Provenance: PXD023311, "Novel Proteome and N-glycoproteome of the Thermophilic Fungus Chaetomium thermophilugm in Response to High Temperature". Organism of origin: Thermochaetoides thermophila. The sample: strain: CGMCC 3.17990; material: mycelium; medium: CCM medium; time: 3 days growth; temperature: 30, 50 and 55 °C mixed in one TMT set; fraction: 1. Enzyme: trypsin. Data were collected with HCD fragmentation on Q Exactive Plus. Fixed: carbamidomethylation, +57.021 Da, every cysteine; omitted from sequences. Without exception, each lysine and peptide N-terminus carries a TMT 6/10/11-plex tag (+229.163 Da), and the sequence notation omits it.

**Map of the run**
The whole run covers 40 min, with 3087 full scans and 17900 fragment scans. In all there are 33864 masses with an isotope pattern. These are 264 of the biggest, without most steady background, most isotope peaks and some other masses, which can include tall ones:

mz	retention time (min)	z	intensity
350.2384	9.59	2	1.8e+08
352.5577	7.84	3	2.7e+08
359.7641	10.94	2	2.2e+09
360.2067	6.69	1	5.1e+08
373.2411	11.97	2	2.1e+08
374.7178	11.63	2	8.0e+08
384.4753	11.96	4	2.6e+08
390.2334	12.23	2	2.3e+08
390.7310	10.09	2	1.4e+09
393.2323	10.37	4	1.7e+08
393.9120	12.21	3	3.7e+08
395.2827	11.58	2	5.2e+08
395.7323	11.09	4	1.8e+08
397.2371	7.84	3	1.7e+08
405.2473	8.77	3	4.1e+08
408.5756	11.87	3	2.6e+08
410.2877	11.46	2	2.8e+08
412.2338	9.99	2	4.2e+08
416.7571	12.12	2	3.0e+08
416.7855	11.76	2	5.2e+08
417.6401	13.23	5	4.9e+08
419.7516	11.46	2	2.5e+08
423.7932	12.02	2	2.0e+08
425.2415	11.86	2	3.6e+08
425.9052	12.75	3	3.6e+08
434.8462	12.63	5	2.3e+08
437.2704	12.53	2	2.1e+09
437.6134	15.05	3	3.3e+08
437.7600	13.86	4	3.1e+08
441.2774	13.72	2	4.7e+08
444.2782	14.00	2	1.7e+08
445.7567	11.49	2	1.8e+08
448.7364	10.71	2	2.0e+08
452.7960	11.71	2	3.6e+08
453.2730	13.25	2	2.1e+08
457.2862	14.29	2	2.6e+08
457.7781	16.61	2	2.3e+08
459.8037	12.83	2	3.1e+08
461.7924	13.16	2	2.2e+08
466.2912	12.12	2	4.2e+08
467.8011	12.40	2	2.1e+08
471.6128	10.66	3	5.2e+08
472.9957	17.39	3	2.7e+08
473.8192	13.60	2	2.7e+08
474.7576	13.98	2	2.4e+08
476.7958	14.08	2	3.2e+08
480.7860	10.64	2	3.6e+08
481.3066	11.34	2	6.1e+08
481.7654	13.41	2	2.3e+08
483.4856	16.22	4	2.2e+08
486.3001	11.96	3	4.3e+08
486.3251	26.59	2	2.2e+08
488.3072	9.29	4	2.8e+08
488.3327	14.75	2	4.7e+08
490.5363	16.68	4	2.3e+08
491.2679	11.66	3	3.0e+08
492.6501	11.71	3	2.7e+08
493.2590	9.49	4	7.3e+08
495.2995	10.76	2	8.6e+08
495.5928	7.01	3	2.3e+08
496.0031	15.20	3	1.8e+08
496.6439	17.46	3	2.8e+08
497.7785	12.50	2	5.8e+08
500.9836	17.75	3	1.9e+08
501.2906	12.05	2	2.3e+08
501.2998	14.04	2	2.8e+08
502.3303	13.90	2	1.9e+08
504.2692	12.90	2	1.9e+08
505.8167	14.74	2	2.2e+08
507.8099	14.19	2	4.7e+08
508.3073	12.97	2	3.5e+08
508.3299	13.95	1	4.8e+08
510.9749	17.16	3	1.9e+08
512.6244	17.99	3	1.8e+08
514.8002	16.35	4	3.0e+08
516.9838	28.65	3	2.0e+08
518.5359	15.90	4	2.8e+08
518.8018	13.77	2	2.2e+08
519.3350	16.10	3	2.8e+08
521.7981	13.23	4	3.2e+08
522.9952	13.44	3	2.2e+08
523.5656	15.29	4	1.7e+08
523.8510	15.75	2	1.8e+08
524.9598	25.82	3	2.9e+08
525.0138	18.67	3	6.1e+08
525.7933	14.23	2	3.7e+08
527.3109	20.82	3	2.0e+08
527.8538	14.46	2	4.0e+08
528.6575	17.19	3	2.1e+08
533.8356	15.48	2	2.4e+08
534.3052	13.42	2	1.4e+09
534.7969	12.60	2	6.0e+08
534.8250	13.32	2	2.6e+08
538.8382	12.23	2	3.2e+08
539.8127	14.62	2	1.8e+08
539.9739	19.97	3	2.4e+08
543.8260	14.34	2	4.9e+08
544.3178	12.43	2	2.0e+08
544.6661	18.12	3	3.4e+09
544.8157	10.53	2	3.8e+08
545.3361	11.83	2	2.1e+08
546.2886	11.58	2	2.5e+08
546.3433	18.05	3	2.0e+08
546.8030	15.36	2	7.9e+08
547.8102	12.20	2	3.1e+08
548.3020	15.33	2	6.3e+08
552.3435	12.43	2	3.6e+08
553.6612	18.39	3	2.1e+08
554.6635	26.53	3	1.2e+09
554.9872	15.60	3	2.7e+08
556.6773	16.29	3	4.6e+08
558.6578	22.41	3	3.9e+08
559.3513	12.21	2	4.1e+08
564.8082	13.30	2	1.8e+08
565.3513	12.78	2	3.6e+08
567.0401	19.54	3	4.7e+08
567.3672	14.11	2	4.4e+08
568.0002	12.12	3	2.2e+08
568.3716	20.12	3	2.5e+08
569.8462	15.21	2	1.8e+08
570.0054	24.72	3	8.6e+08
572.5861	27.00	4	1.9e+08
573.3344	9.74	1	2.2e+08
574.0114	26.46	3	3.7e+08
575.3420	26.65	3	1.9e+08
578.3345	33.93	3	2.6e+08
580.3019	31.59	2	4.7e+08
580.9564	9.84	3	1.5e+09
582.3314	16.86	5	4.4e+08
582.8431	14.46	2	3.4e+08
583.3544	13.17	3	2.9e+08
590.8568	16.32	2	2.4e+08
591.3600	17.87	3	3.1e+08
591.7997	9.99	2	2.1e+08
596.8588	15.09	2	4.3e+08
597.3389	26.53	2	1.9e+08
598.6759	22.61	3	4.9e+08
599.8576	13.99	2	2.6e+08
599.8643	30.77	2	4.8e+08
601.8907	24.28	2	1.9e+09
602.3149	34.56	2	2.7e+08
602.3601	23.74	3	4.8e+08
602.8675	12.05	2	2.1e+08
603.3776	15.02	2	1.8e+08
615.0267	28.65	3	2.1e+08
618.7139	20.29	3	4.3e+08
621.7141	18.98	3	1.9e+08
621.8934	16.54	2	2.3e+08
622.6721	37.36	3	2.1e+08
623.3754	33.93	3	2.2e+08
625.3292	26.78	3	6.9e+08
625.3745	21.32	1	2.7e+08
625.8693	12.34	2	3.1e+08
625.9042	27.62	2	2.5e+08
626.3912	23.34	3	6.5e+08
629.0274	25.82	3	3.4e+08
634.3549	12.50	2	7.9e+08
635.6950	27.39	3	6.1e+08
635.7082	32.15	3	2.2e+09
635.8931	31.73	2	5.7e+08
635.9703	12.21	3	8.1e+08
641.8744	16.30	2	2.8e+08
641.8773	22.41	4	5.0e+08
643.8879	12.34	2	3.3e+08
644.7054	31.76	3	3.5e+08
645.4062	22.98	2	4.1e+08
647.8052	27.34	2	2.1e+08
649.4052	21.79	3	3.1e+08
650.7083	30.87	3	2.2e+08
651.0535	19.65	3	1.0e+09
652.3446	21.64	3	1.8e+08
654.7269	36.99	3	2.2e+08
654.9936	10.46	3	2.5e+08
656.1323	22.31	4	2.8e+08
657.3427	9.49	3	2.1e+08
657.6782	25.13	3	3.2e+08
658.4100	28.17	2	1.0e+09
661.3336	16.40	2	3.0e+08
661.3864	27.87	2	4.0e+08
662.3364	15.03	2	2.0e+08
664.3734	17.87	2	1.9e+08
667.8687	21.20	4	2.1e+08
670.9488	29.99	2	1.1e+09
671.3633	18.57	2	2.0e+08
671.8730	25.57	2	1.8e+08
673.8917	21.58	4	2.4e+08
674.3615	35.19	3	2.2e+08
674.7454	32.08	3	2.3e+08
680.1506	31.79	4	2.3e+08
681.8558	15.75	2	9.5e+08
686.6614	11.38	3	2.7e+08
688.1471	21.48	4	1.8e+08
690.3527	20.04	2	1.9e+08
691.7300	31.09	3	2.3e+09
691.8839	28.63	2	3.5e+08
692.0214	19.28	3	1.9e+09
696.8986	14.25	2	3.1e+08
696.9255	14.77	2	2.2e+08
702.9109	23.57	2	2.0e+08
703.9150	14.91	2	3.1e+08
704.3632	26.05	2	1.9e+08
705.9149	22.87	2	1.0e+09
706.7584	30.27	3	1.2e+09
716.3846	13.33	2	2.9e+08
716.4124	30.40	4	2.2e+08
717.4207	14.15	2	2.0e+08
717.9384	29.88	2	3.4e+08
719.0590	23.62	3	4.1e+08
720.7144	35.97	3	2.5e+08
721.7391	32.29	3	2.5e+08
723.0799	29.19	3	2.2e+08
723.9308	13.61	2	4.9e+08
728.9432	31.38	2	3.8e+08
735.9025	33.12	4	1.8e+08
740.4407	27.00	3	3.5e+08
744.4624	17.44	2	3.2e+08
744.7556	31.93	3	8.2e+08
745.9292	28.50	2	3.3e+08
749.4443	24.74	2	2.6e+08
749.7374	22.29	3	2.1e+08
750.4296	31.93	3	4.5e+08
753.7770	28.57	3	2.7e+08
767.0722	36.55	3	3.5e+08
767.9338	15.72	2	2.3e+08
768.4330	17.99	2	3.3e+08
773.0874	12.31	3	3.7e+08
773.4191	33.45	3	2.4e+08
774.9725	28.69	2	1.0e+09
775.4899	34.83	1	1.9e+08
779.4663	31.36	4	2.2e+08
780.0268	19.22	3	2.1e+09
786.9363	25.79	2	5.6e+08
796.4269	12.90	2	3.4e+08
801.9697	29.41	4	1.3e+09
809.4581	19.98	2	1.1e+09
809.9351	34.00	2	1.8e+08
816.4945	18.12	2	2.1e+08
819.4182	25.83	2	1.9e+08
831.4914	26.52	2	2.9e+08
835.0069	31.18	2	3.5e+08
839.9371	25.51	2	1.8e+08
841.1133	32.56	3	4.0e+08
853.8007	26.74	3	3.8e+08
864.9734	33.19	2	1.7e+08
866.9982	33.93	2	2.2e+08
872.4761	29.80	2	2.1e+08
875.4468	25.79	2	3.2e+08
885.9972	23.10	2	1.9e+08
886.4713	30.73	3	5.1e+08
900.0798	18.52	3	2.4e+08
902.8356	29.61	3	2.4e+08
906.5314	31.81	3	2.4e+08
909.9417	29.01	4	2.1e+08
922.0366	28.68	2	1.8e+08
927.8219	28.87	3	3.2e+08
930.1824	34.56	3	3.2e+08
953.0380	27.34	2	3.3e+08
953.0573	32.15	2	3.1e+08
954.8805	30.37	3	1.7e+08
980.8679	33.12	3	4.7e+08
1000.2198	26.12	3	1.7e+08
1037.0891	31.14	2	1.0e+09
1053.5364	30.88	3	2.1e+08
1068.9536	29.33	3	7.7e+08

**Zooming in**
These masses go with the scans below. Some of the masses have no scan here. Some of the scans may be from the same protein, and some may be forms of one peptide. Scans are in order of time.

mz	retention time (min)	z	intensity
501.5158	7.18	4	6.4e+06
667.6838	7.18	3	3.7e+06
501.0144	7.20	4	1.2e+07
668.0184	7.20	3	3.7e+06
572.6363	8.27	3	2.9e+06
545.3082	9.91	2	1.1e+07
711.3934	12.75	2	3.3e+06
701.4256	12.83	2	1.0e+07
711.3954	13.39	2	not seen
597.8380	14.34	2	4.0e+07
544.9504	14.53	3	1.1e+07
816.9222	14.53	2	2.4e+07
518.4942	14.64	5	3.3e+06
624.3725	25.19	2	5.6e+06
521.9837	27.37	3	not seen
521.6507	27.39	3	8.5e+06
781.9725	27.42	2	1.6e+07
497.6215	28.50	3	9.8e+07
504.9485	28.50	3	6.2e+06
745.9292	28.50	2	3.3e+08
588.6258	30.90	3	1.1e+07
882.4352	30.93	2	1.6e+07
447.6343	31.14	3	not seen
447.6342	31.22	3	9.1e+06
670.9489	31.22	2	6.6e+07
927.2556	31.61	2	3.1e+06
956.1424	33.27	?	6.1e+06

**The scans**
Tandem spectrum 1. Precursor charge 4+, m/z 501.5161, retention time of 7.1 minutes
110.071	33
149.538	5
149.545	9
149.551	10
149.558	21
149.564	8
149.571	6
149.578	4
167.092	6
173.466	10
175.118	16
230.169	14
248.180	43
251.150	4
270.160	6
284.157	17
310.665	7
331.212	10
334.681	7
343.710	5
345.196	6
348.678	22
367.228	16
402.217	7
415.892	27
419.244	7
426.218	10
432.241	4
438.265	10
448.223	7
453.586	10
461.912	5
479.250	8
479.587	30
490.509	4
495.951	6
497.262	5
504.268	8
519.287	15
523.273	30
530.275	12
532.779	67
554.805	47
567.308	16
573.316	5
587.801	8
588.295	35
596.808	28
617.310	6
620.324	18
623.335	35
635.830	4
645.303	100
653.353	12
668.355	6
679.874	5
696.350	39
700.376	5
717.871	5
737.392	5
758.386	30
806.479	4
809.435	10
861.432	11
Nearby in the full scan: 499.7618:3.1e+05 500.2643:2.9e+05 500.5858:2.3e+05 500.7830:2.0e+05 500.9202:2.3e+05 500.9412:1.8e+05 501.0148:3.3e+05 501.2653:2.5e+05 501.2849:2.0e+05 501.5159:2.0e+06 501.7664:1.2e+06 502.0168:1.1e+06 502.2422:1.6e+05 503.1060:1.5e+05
Labelled peaks:
ion	m/z
y8^2	532.779
b4	696.350
y9-NH3^2	588.295
imm H	110.071
y9^2	596.808
b4^2	348.678
b3^2	284.157
y1	175.118
b1	367.228
b3	567.308
cleaved tag	230.169
y10^2	653.353
b5	809.435
b2	438.265
y3^2	331.212
y7^2	504.268
y9-H2O^2	587.801
a4	668.355
y11^2	717.871
y5^2	432.241
Interpretation: HAEELQGGSSDKER picked at isotope +2
P(correct): 0.99

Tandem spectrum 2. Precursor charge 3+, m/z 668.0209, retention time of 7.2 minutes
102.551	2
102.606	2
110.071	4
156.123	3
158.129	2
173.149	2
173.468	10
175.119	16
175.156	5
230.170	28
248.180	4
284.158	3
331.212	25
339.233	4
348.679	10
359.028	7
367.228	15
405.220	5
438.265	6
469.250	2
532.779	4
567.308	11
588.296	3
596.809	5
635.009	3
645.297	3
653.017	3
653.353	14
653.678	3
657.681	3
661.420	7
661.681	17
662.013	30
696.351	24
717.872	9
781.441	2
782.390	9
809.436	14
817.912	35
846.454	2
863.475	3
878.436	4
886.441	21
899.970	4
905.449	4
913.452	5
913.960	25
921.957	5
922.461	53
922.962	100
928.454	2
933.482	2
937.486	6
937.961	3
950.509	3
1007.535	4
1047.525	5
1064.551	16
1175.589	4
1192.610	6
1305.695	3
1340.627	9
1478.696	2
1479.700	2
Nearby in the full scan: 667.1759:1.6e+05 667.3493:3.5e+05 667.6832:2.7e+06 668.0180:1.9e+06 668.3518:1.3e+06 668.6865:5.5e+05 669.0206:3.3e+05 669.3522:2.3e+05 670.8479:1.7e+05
Labelled peaks:
ion	m/z
y13^2	817.912
precursor-NH3^3	662.013
cleaved tag	230.170
y3^2	331.212
b13^2	913.960
b4	696.351
precursor-H2O^3	661.681
y1	175.119
y8	1064.551
b1	367.228
y10^2	653.353
b5	809.436
b3	567.308
b4^2	348.679
b11	1340.627
y12^2	782.390
y11^2	717.872
y3	661.420
b2	438.265
b6	937.486
y9	1192.610
y8-NH3	1047.525
y9^2	596.809
b5^2	405.220
y8^2	532.779
a1	339.233
y9-NH3	1175.589
y7	1007.535
imm H	110.071
b13-NH3^2	905.449
b3^2	284.158
y5	863.475
y6	950.509
y9-NH3^2	588.296
y10	1305.695
a5	781.441
b6^2	469.250
y5-NH3	846.454
y6-NH3	933.482
Interpretation: HAEELQGGSSDKER picked at isotope +1
P(correct): 0.99

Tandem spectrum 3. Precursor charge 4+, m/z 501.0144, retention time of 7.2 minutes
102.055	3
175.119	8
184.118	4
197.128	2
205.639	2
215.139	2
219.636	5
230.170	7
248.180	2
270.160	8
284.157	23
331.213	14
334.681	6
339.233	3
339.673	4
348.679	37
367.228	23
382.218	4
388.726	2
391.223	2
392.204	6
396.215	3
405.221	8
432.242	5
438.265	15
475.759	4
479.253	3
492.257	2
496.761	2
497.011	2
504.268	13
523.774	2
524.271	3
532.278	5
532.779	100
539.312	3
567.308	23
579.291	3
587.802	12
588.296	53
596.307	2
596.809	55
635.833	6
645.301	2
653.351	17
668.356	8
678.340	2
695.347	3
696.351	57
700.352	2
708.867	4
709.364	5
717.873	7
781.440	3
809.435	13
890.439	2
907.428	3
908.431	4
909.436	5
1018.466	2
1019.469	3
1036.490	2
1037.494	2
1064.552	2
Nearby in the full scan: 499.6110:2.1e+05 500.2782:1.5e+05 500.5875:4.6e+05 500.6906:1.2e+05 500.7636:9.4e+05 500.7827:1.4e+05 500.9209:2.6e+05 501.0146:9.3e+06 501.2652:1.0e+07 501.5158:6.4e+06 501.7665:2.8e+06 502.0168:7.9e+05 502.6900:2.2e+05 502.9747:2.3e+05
Labelled peaks:
ion	m/z
y8^2	532.779
b4	696.351
y9^2	596.809
y9-NH3^2	588.296
b4^2	348.679
b3	567.308
b3^2	284.157
b1	367.228
y10^2	653.351
b2	438.265
y3^2	331.213
b5	809.435
y7^2	504.268
y9-H2O^2	587.802
a4	668.356
b5^2	405.221
y1	175.119
cleaved tag	230.170
y11^2	717.873
y5^2	432.242
b2^2	219.636
y11-NH3^2	709.364
b4-H2O^2	339.673
y6^2	475.759
b1^2	184.118
y11-H2O^2	708.867
a5	781.440
imm E	102.055
y8-NH3^2	524.271
b5-H2O^2	396.215
a3	539.312
a1	339.233
y4^2	388.726
y8-H2O^2	523.774
precursor-NH3^4 iso1	497.011
b4-H2O	678.340
y8	1064.552
precursor-NH3^4	496.761
Interpretation: HAEELQGGSSDKER
P(correct): 0.99

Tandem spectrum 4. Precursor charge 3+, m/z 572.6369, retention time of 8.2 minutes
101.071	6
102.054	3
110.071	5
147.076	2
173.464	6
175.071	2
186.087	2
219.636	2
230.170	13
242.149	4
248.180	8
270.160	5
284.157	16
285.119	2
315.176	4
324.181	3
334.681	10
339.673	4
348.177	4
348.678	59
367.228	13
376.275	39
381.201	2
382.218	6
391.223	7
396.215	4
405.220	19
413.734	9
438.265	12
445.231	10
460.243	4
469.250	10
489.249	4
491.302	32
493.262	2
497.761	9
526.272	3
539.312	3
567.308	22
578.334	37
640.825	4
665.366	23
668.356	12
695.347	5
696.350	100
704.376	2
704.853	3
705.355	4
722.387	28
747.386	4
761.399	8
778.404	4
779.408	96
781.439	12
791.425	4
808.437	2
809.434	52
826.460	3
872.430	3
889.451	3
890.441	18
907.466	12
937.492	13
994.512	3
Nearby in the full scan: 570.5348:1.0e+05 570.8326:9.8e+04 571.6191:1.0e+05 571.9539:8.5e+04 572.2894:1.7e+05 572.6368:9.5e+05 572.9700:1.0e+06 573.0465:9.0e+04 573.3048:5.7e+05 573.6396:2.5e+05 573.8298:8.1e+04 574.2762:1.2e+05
Relative to scan 3, this peptide measures about 285.14 Da lighter. The peaks in common include that scan's b2, b2^2, b3, b3^2, b4, b4^2, b5 and b5^2. Moved by the same mass: scan 3's y8 to 779.408 (y6 here).
Labelled peaks:
ion	m/z
b4	696.350
y6	779.408
b4^2	348.678
b5	809.434
y1	376.275
y3	578.334
y2	491.302
y5	722.387
y4	665.366
b3	567.308
b5^2	405.220
y7-NH3	890.441
b3^2	284.157
cleaved tag	230.170
b1	367.228
b6	937.492
a4	668.356
b2	438.265
a5	781.439
y7	907.466
y7-H2O^2	445.231
b6^2	469.250
b7^2	497.761
y6-H2O	761.399
imm Q	101.071
imm H	110.071
b5-H2O^2	396.215
y5-NH3	705.355
b5-H2O	791.425
b4-H2O^2	339.673
internal-LQ	242.149
b7-NH3^2	489.249
b6-H2O^2	460.243
a3	539.312
b7	994.512
y4-H2O^2	324.181
y7-H2O	889.451
b8^2	526.272
imm E	102.054
y6-H2O^2	381.201
internal-SS-CO	147.076
y5-H2O	704.376
internal-QG	186.087
internal-SS	175.071
b2^2	219.636
Interpretation: HAEELQGGSSDK
P(correct): 0.99

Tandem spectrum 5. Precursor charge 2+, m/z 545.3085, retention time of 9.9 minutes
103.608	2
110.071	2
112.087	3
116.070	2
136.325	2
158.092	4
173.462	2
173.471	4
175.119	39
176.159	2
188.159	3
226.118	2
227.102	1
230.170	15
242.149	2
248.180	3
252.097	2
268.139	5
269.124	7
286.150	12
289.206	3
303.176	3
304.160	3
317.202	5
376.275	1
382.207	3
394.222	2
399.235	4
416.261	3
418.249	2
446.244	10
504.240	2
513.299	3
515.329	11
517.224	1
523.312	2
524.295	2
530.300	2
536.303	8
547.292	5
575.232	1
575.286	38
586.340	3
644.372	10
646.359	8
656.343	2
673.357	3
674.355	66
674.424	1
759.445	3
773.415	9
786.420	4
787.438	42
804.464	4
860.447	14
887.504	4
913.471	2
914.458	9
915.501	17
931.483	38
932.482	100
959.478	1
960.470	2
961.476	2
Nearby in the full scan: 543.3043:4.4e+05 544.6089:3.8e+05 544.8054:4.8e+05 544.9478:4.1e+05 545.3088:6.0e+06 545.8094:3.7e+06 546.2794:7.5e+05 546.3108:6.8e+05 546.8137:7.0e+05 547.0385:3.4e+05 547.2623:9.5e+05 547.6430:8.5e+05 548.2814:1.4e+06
Labelled peaks:
ion	m/z
b4	674.355
b5	787.438
y1	175.119
b3	575.286
b6	915.501
cleaved tag	230.170
y2-NH3	286.150
y4	515.329
y5	644.372
b2	446.244
y6	773.415
precursor-H2O^2	536.303
a4	646.359
b1	317.202
a3	547.292
a6	887.504
y1-NH3	158.092
y3-NH3	399.235
a5	759.445
a1	289.206
imm R-NH3	112.087
y2	303.176
y3	416.261
internal-IQ	242.149
a2	418.249
b4-H2O	656.343
Interpretation: SEEVIQR
P(correct): 0.99

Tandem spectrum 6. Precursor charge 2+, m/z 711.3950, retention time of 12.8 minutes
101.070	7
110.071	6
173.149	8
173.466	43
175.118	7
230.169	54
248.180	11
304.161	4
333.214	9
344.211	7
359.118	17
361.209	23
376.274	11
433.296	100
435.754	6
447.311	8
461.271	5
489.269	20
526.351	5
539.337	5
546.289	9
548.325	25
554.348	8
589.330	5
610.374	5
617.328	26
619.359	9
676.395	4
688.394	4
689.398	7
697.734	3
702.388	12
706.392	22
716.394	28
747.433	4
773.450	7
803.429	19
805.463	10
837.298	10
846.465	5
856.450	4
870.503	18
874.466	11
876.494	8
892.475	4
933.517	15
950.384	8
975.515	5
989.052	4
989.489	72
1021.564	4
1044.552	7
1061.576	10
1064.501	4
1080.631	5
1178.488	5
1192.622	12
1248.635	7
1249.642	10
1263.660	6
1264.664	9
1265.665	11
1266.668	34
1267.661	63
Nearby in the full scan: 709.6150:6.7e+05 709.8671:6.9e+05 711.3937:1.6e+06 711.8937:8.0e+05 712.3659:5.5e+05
Labelled peaks:
ion	m/z
y2	433.296
b8	989.489
cleaved tag	230.169
b5	716.394
b4	617.328
y3	548.325
b1	361.209
y5	706.392
b2	489.269
b6	803.429
y8	933.517
precursor-H2O^2	702.388
b7	874.466
y1	376.274
y6	805.463
y9	1061.576
y4	619.359
b3	546.289
a1	333.214
y7	876.494
y9-NH3	1044.552
imm Q	101.070
a7	846.465
a4	589.330
a2	461.271
b7-H2O	856.450
Interpretation: MQGAVSAN(deam)GK
P(correct): 0.99

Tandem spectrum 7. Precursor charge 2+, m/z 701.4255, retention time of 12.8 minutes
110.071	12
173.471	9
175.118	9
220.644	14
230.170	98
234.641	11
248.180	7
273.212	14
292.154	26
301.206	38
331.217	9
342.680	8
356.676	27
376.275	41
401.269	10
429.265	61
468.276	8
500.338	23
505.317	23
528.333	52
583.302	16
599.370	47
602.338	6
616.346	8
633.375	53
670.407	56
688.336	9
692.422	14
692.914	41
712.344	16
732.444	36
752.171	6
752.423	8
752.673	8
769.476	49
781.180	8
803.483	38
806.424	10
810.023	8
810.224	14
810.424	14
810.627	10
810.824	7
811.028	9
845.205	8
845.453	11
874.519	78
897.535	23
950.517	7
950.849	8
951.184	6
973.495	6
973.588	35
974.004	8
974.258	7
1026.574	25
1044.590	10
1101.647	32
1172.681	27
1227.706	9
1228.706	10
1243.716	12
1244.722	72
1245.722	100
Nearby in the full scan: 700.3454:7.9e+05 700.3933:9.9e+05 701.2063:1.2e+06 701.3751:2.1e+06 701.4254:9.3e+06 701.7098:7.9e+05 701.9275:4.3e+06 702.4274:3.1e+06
Labelled peaks:
ion	m/z
cleaved tag	230.170
y6	874.519
b2	429.265
b5	670.407
y3	633.375
b3	528.333
b6	769.476
b4	599.370
precursor-NH3^2	692.914
y1	376.275
y5	803.483
b1	301.206
y4	732.444
y7	973.588
y8	1101.647
b8	1026.574
b7	897.535
y2	505.317
a3	500.338
a1	273.212
precursor-H2O^2	692.422
a2	401.269
y3-NH3	616.346
Interpretation: AQVAAVQEK
P(correct): 0.99

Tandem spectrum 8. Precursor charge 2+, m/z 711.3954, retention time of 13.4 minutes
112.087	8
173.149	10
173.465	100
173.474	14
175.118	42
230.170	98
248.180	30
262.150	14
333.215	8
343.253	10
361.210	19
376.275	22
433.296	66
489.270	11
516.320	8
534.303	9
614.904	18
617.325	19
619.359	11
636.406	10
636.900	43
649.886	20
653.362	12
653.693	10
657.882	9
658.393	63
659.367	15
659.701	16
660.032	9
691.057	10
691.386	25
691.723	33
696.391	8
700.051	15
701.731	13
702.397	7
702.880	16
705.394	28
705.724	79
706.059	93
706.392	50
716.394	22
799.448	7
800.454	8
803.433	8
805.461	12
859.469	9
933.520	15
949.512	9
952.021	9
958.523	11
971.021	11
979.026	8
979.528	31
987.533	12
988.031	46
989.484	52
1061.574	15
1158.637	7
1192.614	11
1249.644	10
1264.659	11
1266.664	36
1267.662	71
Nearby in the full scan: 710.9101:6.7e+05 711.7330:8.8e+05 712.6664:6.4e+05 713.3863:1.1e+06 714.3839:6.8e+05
Same precursor as scan 6. Recurring here: scan 6's b8, y1, y2, y4, y5, y6, y8 and y9.
Labelled peaks:
ion	m/z
cleaved tag	230.170
y2	433.296
b8	989.484
y5	706.392
b5	716.394
y1	376.275
b1	361.210
b4	617.325
precursor-NH3^2	702.880
y8	933.520
y9	1061.574
y6	805.461
y4	619.359
b2	489.270
y7-NH3	859.469
a1	333.215
b6	803.433
Interpretation: MQGAVSAN(deam)GK
P(correct): 0.99

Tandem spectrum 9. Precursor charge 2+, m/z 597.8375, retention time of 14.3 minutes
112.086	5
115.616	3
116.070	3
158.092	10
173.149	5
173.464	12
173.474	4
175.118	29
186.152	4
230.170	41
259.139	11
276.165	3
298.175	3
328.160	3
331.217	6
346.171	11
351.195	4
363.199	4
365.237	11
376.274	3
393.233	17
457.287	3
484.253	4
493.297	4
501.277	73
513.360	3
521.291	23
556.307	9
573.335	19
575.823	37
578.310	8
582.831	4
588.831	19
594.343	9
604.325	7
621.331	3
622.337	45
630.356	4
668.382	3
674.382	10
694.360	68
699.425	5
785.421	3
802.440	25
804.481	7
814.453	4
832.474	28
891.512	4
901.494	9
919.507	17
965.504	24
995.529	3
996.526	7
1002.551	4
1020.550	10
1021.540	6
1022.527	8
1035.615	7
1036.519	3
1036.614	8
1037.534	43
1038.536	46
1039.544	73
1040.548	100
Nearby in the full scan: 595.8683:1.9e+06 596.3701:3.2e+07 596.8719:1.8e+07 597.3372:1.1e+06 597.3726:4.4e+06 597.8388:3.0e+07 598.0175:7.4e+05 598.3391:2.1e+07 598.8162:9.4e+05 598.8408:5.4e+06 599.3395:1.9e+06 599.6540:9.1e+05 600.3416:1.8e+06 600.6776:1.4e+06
Labelled peaks:
ion	m/z
b3	622.337
cleaved tag	230.170
y1	175.118
b5	832.474
y7	802.440
b2	521.291
precursor-H2O^2	588.831
y5	573.335
b6	919.507
b1	393.233
a1	365.237
y3-NH3	346.171
y2-NH3	259.139
y6	674.382
b7	1020.550
y1-NH3	158.092
a3	594.343
b6-H2O	901.494
y5-NH3	556.307
b3-H2O	604.325
a5	804.481
imm R-NH3	112.086
a6	891.512
y3	363.199
b7-H2O	1002.551
a2	493.297
internal-PLS	298.175
y2	276.165
y7-NH3	785.421
Interpretation: YQTPLSTR
P(correct): 0.99

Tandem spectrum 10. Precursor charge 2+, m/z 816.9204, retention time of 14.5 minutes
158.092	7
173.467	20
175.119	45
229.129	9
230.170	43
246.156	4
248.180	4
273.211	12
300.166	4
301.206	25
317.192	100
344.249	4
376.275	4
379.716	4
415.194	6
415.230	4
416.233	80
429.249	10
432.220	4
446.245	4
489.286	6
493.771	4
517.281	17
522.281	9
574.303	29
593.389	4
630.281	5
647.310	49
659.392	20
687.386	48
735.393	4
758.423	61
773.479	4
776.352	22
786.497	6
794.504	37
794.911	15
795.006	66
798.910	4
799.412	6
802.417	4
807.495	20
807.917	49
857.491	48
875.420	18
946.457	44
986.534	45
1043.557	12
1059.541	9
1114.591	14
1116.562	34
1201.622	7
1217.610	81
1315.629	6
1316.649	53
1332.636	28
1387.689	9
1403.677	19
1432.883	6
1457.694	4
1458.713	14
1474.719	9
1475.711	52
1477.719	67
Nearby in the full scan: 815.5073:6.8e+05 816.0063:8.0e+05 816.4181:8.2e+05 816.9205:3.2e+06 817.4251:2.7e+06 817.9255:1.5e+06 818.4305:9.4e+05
Labelled peaks:
ion	m/z
y3	317.192
y13	1217.610
b2	416.233
b6	758.423
b12	1316.649
y7	647.310
precursor-H2O^2	807.917
b5	687.386
b7	857.491
y1	175.119
b8	986.534
y10	946.457
cleaved tag	230.170
y12	1116.562
b4	574.303
y14	1332.636
b1	301.206
y8	776.352
a5	659.392
y9	875.420
b3	517.281
b14	1458.713
b10	1114.591
a1	273.211
b9	1043.557
b13	1387.689
y11	1059.541
y2-NH3	229.129
y1-NH3	158.092
b11	1201.622
a3	489.286
y4-NH3	415.194
y7-NH3	630.281
y3-NH3	300.166
y4	432.220
y2	246.156
Interpretation: ADTGIAVEGASDAAR
P(correct): 0.99

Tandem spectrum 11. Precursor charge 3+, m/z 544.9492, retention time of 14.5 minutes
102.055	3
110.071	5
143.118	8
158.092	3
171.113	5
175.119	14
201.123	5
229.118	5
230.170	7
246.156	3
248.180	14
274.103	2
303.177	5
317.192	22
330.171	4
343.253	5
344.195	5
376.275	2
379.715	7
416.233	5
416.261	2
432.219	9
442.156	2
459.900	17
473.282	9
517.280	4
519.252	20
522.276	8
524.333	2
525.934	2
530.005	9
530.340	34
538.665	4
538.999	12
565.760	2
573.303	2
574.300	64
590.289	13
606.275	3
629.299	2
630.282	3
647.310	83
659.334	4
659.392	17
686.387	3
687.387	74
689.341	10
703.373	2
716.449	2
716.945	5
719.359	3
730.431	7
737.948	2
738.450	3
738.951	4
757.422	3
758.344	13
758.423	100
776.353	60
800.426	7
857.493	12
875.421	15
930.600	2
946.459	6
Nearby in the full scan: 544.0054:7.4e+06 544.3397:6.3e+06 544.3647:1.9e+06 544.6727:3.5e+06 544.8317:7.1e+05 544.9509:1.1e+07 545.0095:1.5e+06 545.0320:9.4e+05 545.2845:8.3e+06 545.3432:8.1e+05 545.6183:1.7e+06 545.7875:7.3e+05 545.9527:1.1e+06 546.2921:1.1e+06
Same neutral mass as scan 10, in a different charge state and at about the same time. Recurring here: that scan's y1, y2, y3, y4, y7, y8, y9 and y10.
Labelled peaks:
ion	m/z
b6	758.423
y7	647.310
b5	687.387
b4	574.300
y8	776.353
y3	317.192
y5	519.252
a5	659.392
y9	875.421
y1	175.119
y8-H2O	758.344
y6	590.289
b7	857.493
y4	432.219
internal-GI-CO	143.118
a6	730.431
cleaved tag	230.170
y10	946.459
internal-GI	171.113
b2	416.233
internal-VE-CO	201.123
internal-VE	229.118
b3	517.280
imm E	102.055
y2	246.156
y1-NH3	158.092
y7-NH3	630.282
y7-H2O	629.299
internal-DTG	274.103
Interpretation: ADTGIAVEGASDAAR
P(correct): 0.99

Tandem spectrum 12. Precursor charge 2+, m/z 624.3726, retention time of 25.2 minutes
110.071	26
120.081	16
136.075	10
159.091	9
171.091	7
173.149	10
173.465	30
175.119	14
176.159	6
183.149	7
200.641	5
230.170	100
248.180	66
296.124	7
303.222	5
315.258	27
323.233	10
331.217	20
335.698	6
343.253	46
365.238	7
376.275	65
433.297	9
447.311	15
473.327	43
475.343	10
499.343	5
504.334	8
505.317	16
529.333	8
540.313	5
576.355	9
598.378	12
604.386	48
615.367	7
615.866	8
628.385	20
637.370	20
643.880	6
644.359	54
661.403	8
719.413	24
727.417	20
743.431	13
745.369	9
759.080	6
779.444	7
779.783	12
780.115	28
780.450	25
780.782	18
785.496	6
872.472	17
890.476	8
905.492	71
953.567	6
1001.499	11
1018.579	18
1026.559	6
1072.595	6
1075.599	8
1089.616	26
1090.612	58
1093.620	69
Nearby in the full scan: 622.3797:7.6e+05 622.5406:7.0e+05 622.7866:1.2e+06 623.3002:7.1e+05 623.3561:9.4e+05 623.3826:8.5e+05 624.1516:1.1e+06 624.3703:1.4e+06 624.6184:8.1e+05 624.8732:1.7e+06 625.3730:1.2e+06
Labelled peaks:
ion	m/z
cleaved tag	230.170
y6	905.492
y1	376.275
b4	644.359
y3	604.386
b1	343.253
a1	315.258
b6	872.472
y2	505.317
b5	743.431
precursor-NH3^2	615.866
precursor-H2O^2	615.367
Interpretation: LGM(ox)PVEK
P(correct): 0.30
Competing matches: anything else, probability 0.70

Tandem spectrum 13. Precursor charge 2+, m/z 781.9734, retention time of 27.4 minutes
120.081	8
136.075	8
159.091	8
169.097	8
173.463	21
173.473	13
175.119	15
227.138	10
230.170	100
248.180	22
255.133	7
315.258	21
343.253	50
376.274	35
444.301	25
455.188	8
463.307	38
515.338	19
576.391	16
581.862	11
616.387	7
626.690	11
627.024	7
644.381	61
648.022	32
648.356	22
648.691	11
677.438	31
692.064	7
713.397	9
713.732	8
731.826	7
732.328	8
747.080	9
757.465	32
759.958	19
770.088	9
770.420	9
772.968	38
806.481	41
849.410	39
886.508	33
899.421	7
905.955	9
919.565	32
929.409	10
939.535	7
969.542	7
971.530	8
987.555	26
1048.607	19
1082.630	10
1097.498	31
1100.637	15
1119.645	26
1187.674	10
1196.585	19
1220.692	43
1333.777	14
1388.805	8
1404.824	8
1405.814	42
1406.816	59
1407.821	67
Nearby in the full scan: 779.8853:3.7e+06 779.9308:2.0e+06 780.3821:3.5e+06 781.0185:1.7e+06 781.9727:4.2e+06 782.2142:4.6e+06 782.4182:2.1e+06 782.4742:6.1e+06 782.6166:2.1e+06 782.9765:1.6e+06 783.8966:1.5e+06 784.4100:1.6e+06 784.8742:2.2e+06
Labelled peaks:
ion	m/z
cleaved tag	230.170
b4	644.381
b1	343.253
y9	1220.692
y5	806.481
y2	463.307
precursor-H2O^2	772.968
y1	376.274
b6	886.508
b5	757.465
y6	919.565
y4	677.438
b7	987.555
y8	1119.645
b2	444.301
a1	315.258
y7	1048.607
b3	515.338
y3	576.391
b8	1100.637
b8-H2O	1082.630
b9	1187.674
a4	616.387
b7-H2O	969.542
Interpretation: LTAEIETLSK
P(correct): 0.99

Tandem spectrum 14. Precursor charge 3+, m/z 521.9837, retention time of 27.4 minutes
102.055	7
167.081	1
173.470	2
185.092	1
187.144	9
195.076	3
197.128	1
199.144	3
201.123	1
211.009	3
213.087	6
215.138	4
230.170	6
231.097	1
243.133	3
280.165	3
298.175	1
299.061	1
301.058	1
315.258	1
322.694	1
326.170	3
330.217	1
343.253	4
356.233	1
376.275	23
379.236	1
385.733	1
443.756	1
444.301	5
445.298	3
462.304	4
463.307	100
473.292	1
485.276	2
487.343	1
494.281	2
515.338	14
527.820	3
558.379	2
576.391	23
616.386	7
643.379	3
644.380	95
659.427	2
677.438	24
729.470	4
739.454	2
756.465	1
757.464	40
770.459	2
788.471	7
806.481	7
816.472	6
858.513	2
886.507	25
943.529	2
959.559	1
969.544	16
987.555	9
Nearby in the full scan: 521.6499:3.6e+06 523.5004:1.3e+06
Labelled peaks:
ion	m/z
y2	463.307
b4	644.380
b5	757.464
b6	886.507
y4	677.438
y3	576.391
y1	376.275
b7-H2O	969.544
b3	515.338
b7	987.555
internal-TL-CO	187.144
imm E	102.055
a4	616.386
y5	806.481
y5-H2O	788.471
cleaved tag	230.170
internal-ET-H2O	213.087
b2	444.301
a5	729.470
b1	343.253
internal-TL	215.138
internal-EI	243.133
y2-H2O	445.298
a6	858.513
y4-H2O	659.427
b5-H2O	739.454
y3-H2O	558.379
internal-TL-H2O	197.128
y4-H2O^2	330.217
internal-ET	231.097
a3	487.343
a1	315.258
a7	959.559
internal-LS	201.123
Interpretation: LTAEIETLSK picked at isotope +1
P(correct): 0.99

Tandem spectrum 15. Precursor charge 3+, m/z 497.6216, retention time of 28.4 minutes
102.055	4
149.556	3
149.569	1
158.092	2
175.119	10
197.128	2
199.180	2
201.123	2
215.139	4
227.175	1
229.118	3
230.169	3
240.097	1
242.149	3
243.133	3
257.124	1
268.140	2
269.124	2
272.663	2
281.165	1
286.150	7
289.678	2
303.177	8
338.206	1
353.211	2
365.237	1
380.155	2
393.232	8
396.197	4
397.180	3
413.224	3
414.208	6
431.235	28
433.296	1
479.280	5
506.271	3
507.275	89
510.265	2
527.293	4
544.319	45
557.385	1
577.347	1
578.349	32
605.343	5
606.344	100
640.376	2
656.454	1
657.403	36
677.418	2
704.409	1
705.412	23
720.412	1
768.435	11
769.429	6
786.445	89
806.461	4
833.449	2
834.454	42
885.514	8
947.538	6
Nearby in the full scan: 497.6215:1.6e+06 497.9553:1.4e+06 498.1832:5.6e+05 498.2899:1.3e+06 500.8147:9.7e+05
Labelled peaks:
ion	m/z
b3	606.344
y6	786.445
b2	507.275
y4	544.319
b5	834.454
y5	657.403
a3	578.349
y3	431.235
b4	705.412
y6-H2O	768.435
y1	175.119
y7	885.514
b1	393.232
y2	303.177
y2-NH3	286.150
y3-NH3	414.208
b6	947.538
a2	479.280
y4-NH3	527.293
internal-EI-CO	215.139
a5	806.461
imm E	102.055
cleaved tag	230.169
internal-VE	229.118
internal-LQ	242.149
y3-H2O	413.224
internal-EI	243.133
a4	677.418
internal-IL-CO	199.180
y4^2	272.663
y1-NH3	158.092
y5-NH3	640.376
internal-VE-CO	201.123
a1	365.237
internal-IL	227.175
internal-QQ	257.124
Interpretation: YNVVEILQQR
P(correct): 0.99

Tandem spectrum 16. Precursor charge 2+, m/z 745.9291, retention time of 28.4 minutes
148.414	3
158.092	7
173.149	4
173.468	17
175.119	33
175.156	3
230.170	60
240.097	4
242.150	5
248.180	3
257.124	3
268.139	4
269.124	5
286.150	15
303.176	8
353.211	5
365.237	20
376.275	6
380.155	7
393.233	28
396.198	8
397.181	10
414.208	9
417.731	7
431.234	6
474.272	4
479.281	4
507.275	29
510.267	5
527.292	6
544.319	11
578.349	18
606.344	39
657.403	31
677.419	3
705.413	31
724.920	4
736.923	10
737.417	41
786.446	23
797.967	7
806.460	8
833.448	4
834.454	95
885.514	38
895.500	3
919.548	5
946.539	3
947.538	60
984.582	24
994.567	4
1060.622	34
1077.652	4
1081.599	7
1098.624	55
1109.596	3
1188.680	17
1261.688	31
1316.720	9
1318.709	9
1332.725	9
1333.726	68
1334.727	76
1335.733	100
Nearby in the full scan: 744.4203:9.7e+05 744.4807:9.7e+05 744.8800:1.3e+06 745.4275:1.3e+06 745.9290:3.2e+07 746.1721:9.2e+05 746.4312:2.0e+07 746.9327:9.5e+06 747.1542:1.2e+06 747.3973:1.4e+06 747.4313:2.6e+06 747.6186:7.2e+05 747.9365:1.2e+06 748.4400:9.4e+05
The same neutral mass as scan 15, at another charge and at about the same time. Recurring here: that scan's b6, y1, y2, y3, y4, y5, y6 and y7.
Labelled peaks:
ion	m/z
b5	834.454
b6	947.538
cleaved tag	230.170
y9	1098.624
precursor-NH3^2	737.417
b3	606.344
y7	885.514
b7	1060.622
y1	175.119
b4	705.413
y5	657.403
b2	507.275
b1	393.233
y8	984.582
y6	786.446
a1	365.237
a3	578.349
b8	1188.680
y2-NH3	286.150
y4	544.319
precursor-H2O^2	736.923
y3-NH3	414.208
y2	303.176
a5	806.460
y1-NH3	158.092
y9-NH3	1081.599
y3	431.234
y4-NH3	527.292
a6	919.548
internal-LQ	242.150
a2	479.281
a4	677.419
internal-QQ	257.124
Interpretation: YNVVEILQQR
P(correct): 0.99

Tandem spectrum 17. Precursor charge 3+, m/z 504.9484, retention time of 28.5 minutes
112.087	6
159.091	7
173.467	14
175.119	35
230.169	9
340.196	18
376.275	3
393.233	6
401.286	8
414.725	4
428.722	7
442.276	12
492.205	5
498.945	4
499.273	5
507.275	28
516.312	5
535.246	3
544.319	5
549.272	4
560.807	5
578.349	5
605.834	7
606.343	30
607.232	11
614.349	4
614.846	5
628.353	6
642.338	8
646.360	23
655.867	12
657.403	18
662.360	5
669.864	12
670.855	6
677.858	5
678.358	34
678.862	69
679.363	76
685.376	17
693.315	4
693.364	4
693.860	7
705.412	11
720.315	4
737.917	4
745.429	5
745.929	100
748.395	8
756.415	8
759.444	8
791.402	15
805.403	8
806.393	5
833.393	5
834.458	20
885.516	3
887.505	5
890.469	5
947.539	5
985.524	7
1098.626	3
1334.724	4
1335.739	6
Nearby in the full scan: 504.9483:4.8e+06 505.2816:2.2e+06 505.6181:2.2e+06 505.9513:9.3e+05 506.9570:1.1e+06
Against scan 16, this peptide measures about 21.98 Da heavier. The peaks in common include scan 16's b1, b2, b3, b4, y1, y4 and y5.
Labelled peaks:
ion	m/z
y1	175.119
b3	606.343
b2	507.275
y5	657.403
y6-NH3	791.402
b4	705.412
cleaved tag	230.169
b1	393.233
imm R-NH3	112.087
a3	578.349
y4	544.319
y7-NH3	890.469
precursor-NH3^3	499.273
y9^2	560.807
precursor-H2O^3	498.945
Interpretation: YNVVEILQQR + a sodium ion in place of a proton (+21.982 Da) (site open)
P(correct): 0.90

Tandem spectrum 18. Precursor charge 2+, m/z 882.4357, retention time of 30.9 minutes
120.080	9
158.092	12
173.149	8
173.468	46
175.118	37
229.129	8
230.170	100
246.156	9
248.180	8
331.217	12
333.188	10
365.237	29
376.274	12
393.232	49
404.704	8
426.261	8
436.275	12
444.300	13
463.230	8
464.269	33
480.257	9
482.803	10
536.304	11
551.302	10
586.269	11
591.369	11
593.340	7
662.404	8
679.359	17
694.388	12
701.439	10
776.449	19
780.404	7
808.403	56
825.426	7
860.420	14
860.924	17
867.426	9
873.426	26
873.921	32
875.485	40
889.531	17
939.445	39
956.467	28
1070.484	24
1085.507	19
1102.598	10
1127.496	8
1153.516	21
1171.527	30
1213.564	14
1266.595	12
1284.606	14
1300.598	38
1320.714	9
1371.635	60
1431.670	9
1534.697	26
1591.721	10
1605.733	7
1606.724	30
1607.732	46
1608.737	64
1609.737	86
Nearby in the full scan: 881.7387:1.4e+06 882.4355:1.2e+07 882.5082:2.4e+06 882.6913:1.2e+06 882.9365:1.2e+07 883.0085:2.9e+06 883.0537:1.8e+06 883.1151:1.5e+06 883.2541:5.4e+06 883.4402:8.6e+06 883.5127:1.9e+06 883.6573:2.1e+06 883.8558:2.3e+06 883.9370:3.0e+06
Labelled peaks:
ion	m/z
cleaved tag	230.170
y12	1371.635
b5	808.403
b1	393.232
b6	939.445
y11	1300.598
y1	175.118
b2	464.269
precursor-NH3^2	873.921
b8	1171.527
a1	365.237
y8	956.467
precursor-H2O^2	873.426
b7	1070.484
b8-H2O	1153.516
y9	1085.507
b4	679.359
b9	1284.606
y10	1213.564
y6	694.388
y1-NH3	158.092
b9-H2O	1266.595
a2	436.275
b3	551.302
y3	333.188
imm F	120.080
b10	1431.670
y4	480.257
y2	246.156
y2-NH3	229.129
y4-NH3	463.230
y7-NH3^2	404.704
y7	825.426
y5	593.340
a5	780.404
Interpretation: YASQEMMTIFSAR
P(correct): 0.99

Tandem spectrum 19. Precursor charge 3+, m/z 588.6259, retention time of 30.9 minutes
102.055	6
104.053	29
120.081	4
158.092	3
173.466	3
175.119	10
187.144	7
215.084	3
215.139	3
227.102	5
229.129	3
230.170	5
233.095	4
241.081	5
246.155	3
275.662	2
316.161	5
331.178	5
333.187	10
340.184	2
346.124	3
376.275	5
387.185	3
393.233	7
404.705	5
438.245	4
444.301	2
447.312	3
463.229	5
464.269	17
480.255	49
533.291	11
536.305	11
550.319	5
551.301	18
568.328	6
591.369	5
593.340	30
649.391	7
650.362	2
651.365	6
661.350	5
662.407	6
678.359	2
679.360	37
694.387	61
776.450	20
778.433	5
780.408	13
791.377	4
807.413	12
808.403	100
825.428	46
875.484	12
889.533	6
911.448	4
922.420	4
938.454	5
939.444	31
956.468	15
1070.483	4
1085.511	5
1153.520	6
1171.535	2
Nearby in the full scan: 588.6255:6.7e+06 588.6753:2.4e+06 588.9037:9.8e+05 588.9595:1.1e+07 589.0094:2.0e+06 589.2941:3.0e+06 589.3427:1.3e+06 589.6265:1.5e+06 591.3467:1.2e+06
The same neutral mass as scan 18, in a different charge state and at about the same time. Recurring here: scan 18's y2, y3, y4, y5, y6, y7, y8 and y9.
Labelled peaks:
ion	m/z
b5	808.403
y6	694.387
y4	480.255
y7	825.428
b4	679.360
b6	939.444
y5	593.340
imm M	104.053
b3	551.301
b2	464.269
y8	956.468
a5	780.408
y7-H2O	807.413
b3-H2O	533.291
y3	333.187
y1	175.119
b1	393.233
internal-TI-CO	187.144
imm E	102.055
b8-H2O	1153.520
a4	651.365
y7-NH3^2	404.705
y4-NH3	463.229
y9	1085.511
y3-NH3	316.161
cleaved tag	230.170
y8-H2O	938.454
b4-H2O	661.350
b5-NH3	791.377
a6	911.448
b7	1070.483
imm F	120.081
internal-MT	233.095
b6-NH3	922.420
internal-MT-H2O	215.084
y2	246.155
internal-TI	215.139
y1-NH3	158.092
y2-NH3	229.129
b8	1171.535
Interpretation: YASQEMMTIFSAR
P(correct): 0.99
Likely also present: TIFANLPEICK (3+), giving y1 376.275, b2 444.301, y2 536.305, b3 591.369, y3 649.391, b4 662.407, b5 776.450, y4 778.433, y5 875.484, b6 889.533

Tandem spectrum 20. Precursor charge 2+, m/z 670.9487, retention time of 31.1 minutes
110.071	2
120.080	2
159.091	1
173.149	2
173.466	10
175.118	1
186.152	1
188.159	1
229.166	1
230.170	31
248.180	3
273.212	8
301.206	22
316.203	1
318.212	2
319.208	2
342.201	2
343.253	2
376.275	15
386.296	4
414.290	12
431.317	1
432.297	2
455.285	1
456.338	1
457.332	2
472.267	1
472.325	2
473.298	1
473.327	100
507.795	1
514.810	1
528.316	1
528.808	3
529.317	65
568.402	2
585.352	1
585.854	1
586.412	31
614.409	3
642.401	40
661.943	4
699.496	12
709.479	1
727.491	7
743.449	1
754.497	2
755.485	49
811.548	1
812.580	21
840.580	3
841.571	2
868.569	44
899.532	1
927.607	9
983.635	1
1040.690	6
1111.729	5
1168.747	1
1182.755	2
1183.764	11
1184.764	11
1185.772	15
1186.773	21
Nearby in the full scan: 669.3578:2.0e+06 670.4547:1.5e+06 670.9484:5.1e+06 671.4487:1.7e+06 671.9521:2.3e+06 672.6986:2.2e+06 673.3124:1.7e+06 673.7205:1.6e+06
Labelled peaks:
ion	m/z
y2	473.327
b3	529.317
b5	755.485
b6	868.569
b4	642.401
y3	586.412
cleaved tag	230.170
b1	301.206
y5	812.580
y1	376.275
y4	699.496
b2	414.290
y6	927.607
a1	273.212
a5	727.491
y7	1040.690
precursor-H2O^2	661.943
a2	386.296
a6	840.580
a4	614.409
internal-LDL	342.201
y3-H2O	568.402
internal-LDLI	455.285
Interpretation: ALDLILPK
P(correct): 0.99

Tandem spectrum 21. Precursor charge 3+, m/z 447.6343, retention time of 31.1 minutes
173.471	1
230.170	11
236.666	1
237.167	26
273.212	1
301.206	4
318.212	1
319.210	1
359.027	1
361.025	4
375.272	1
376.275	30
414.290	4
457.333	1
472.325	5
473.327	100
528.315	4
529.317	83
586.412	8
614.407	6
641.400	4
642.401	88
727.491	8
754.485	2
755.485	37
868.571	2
The same neutral mass as scan 20, at another charge and at about the same time. The peaks in common include scan 20's b2, b3, b4, b5, b6, y1, y2 and y3.
Labelled peaks:
ion	m/z
y2	473.327
b4	642.401
b3	529.317
b5	755.485
y1	376.275
y2^2	237.167
cleaved tag	230.170
a5	727.491
y3	586.412
a4	614.407
b1	301.206
b2	414.290
b6	868.571
a1	273.212
Interpretation: ALDLILPK
P(correct): 0.99

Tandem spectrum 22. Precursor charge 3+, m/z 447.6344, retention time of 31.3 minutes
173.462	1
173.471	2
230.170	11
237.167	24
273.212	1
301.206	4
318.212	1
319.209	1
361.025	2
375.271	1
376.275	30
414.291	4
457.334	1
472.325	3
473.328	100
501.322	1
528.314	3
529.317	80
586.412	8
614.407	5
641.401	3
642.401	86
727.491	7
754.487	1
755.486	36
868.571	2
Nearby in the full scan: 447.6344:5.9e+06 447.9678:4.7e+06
The same precursor as scan 21 and at about the same time. Recurring here: scan 21's b3, b4, b5, b6, y1, y2, y2^2 and y3.
Labelled peaks:
ion	m/z
y2	473.328
b4	642.401
b3	529.317
b5	755.486
y1	376.275
y2^2	237.167
cleaved tag	230.170
y3	586.412
a5	727.491
a4	614.407
b1	301.206
b2	414.291
b6	868.571
a3	501.322
a1	273.212
Interpretation: ALDLILPK
P(correct): 0.99

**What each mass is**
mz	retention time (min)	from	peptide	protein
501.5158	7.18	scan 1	HAEELQGGSSDKER picked at isotope +2	Uncharacterized protein (G0SAQ6)
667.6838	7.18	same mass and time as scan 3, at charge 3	HAEELQGGSSDKER	Uncharacterized protein (G0SAQ6)
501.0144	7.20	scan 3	HAEELQGGSSDKER	Uncharacterized protein (G0SAQ6)
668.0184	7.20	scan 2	HAEELQGGSSDKER picked at isotope +1	Uncharacterized protein (G0SAQ6)
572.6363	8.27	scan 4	HAEELQGGSSDK	Uncharacterized protein (G0SAQ6)
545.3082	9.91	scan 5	SEEVIQR	Plasma membrane ATPase (G0S027)
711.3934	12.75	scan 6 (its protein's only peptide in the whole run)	MQGAVSAN(deam)GK	Secreted protein (G0SFS7) (rests on one peptide)
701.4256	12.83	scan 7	AQVAAVQEK	Uncharacterized protein (G0SAQ6)
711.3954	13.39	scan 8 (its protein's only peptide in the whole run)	MQGAVSAN(deam)GK	Secreted protein (G0SFS7) (rests on one peptide)
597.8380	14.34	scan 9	YQTPLSTR	Adenylosuccinate lyase (G0S543)
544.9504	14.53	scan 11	ADTGIAVEGASDAAR	Plasma membrane ATPase (G0S027)
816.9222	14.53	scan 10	ADTGIAVEGASDAAR	Plasma membrane ATPase (G0S027)
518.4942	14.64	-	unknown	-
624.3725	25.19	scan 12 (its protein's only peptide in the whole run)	LGM(ox)PVEK (only a guess)	xanthine dehydrogenase (G0RZ31), if the peptide is right (rests on one peptide)
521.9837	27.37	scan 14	LTAEIETLSK picked at isotope +1	Uncharacterized protein (G0SAQ6)
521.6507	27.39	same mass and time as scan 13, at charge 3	LTAEIETLSK	Uncharacterized protein (G0SAQ6)
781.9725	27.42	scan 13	LTAEIETLSK	Uncharacterized protein (G0SAQ6)
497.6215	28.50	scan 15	YNVVEILQQR	Plasma membrane ATPase (G0S027)
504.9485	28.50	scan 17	YNVVEILQQR + a sodium ion in place of a proton (+21.982 Da) (site open)	Plasma membrane ATPase (G0S027)
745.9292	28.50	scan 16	YNVVEILQQR	Plasma membrane ATPase (G0S027)
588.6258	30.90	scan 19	YASQEMMTIFSAR	Adenylosuccinate lyase (G0S543)
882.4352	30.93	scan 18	YASQEMMTIFSAR	Adenylosuccinate lyase (G0S543)
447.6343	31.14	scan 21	ALDLILPK	Adenylosuccinate lyase (G0S543)
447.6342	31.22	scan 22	ALDLILPK	Adenylosuccinate lyase (G0S543)
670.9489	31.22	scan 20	ALDLILPK	Adenylosuccinate lyase (G0S543)
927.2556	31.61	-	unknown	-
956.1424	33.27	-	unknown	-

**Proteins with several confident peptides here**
- Scans 1, 2, 3, 4, 7, 13 and 14: 4 peptides of Uncharacterized protein (CTHT_0043130, G0SAQ6, Chaetomium thermophilum). These scans cover residues 440-448, 513-526 and 847-856 of its 1294 residues.
- Scans 5, 10, 11, 15, 16 and 17: 3 peptides of Plasma membrane ATPase (CTHT_0008510, G0S027, Chaetomium thermophilum). These scans cover residues 87-93, 613-622 and 642-656 of its 917 residues.
- Scans 9, 18, 19, 20, 21 and 22: 3 peptides of Adenylosuccinate lyase (CTHT_0024020, G0S543, Chaetomium thermophilum). These scans cover residues 7-27 and 123-130 of its 482 residues.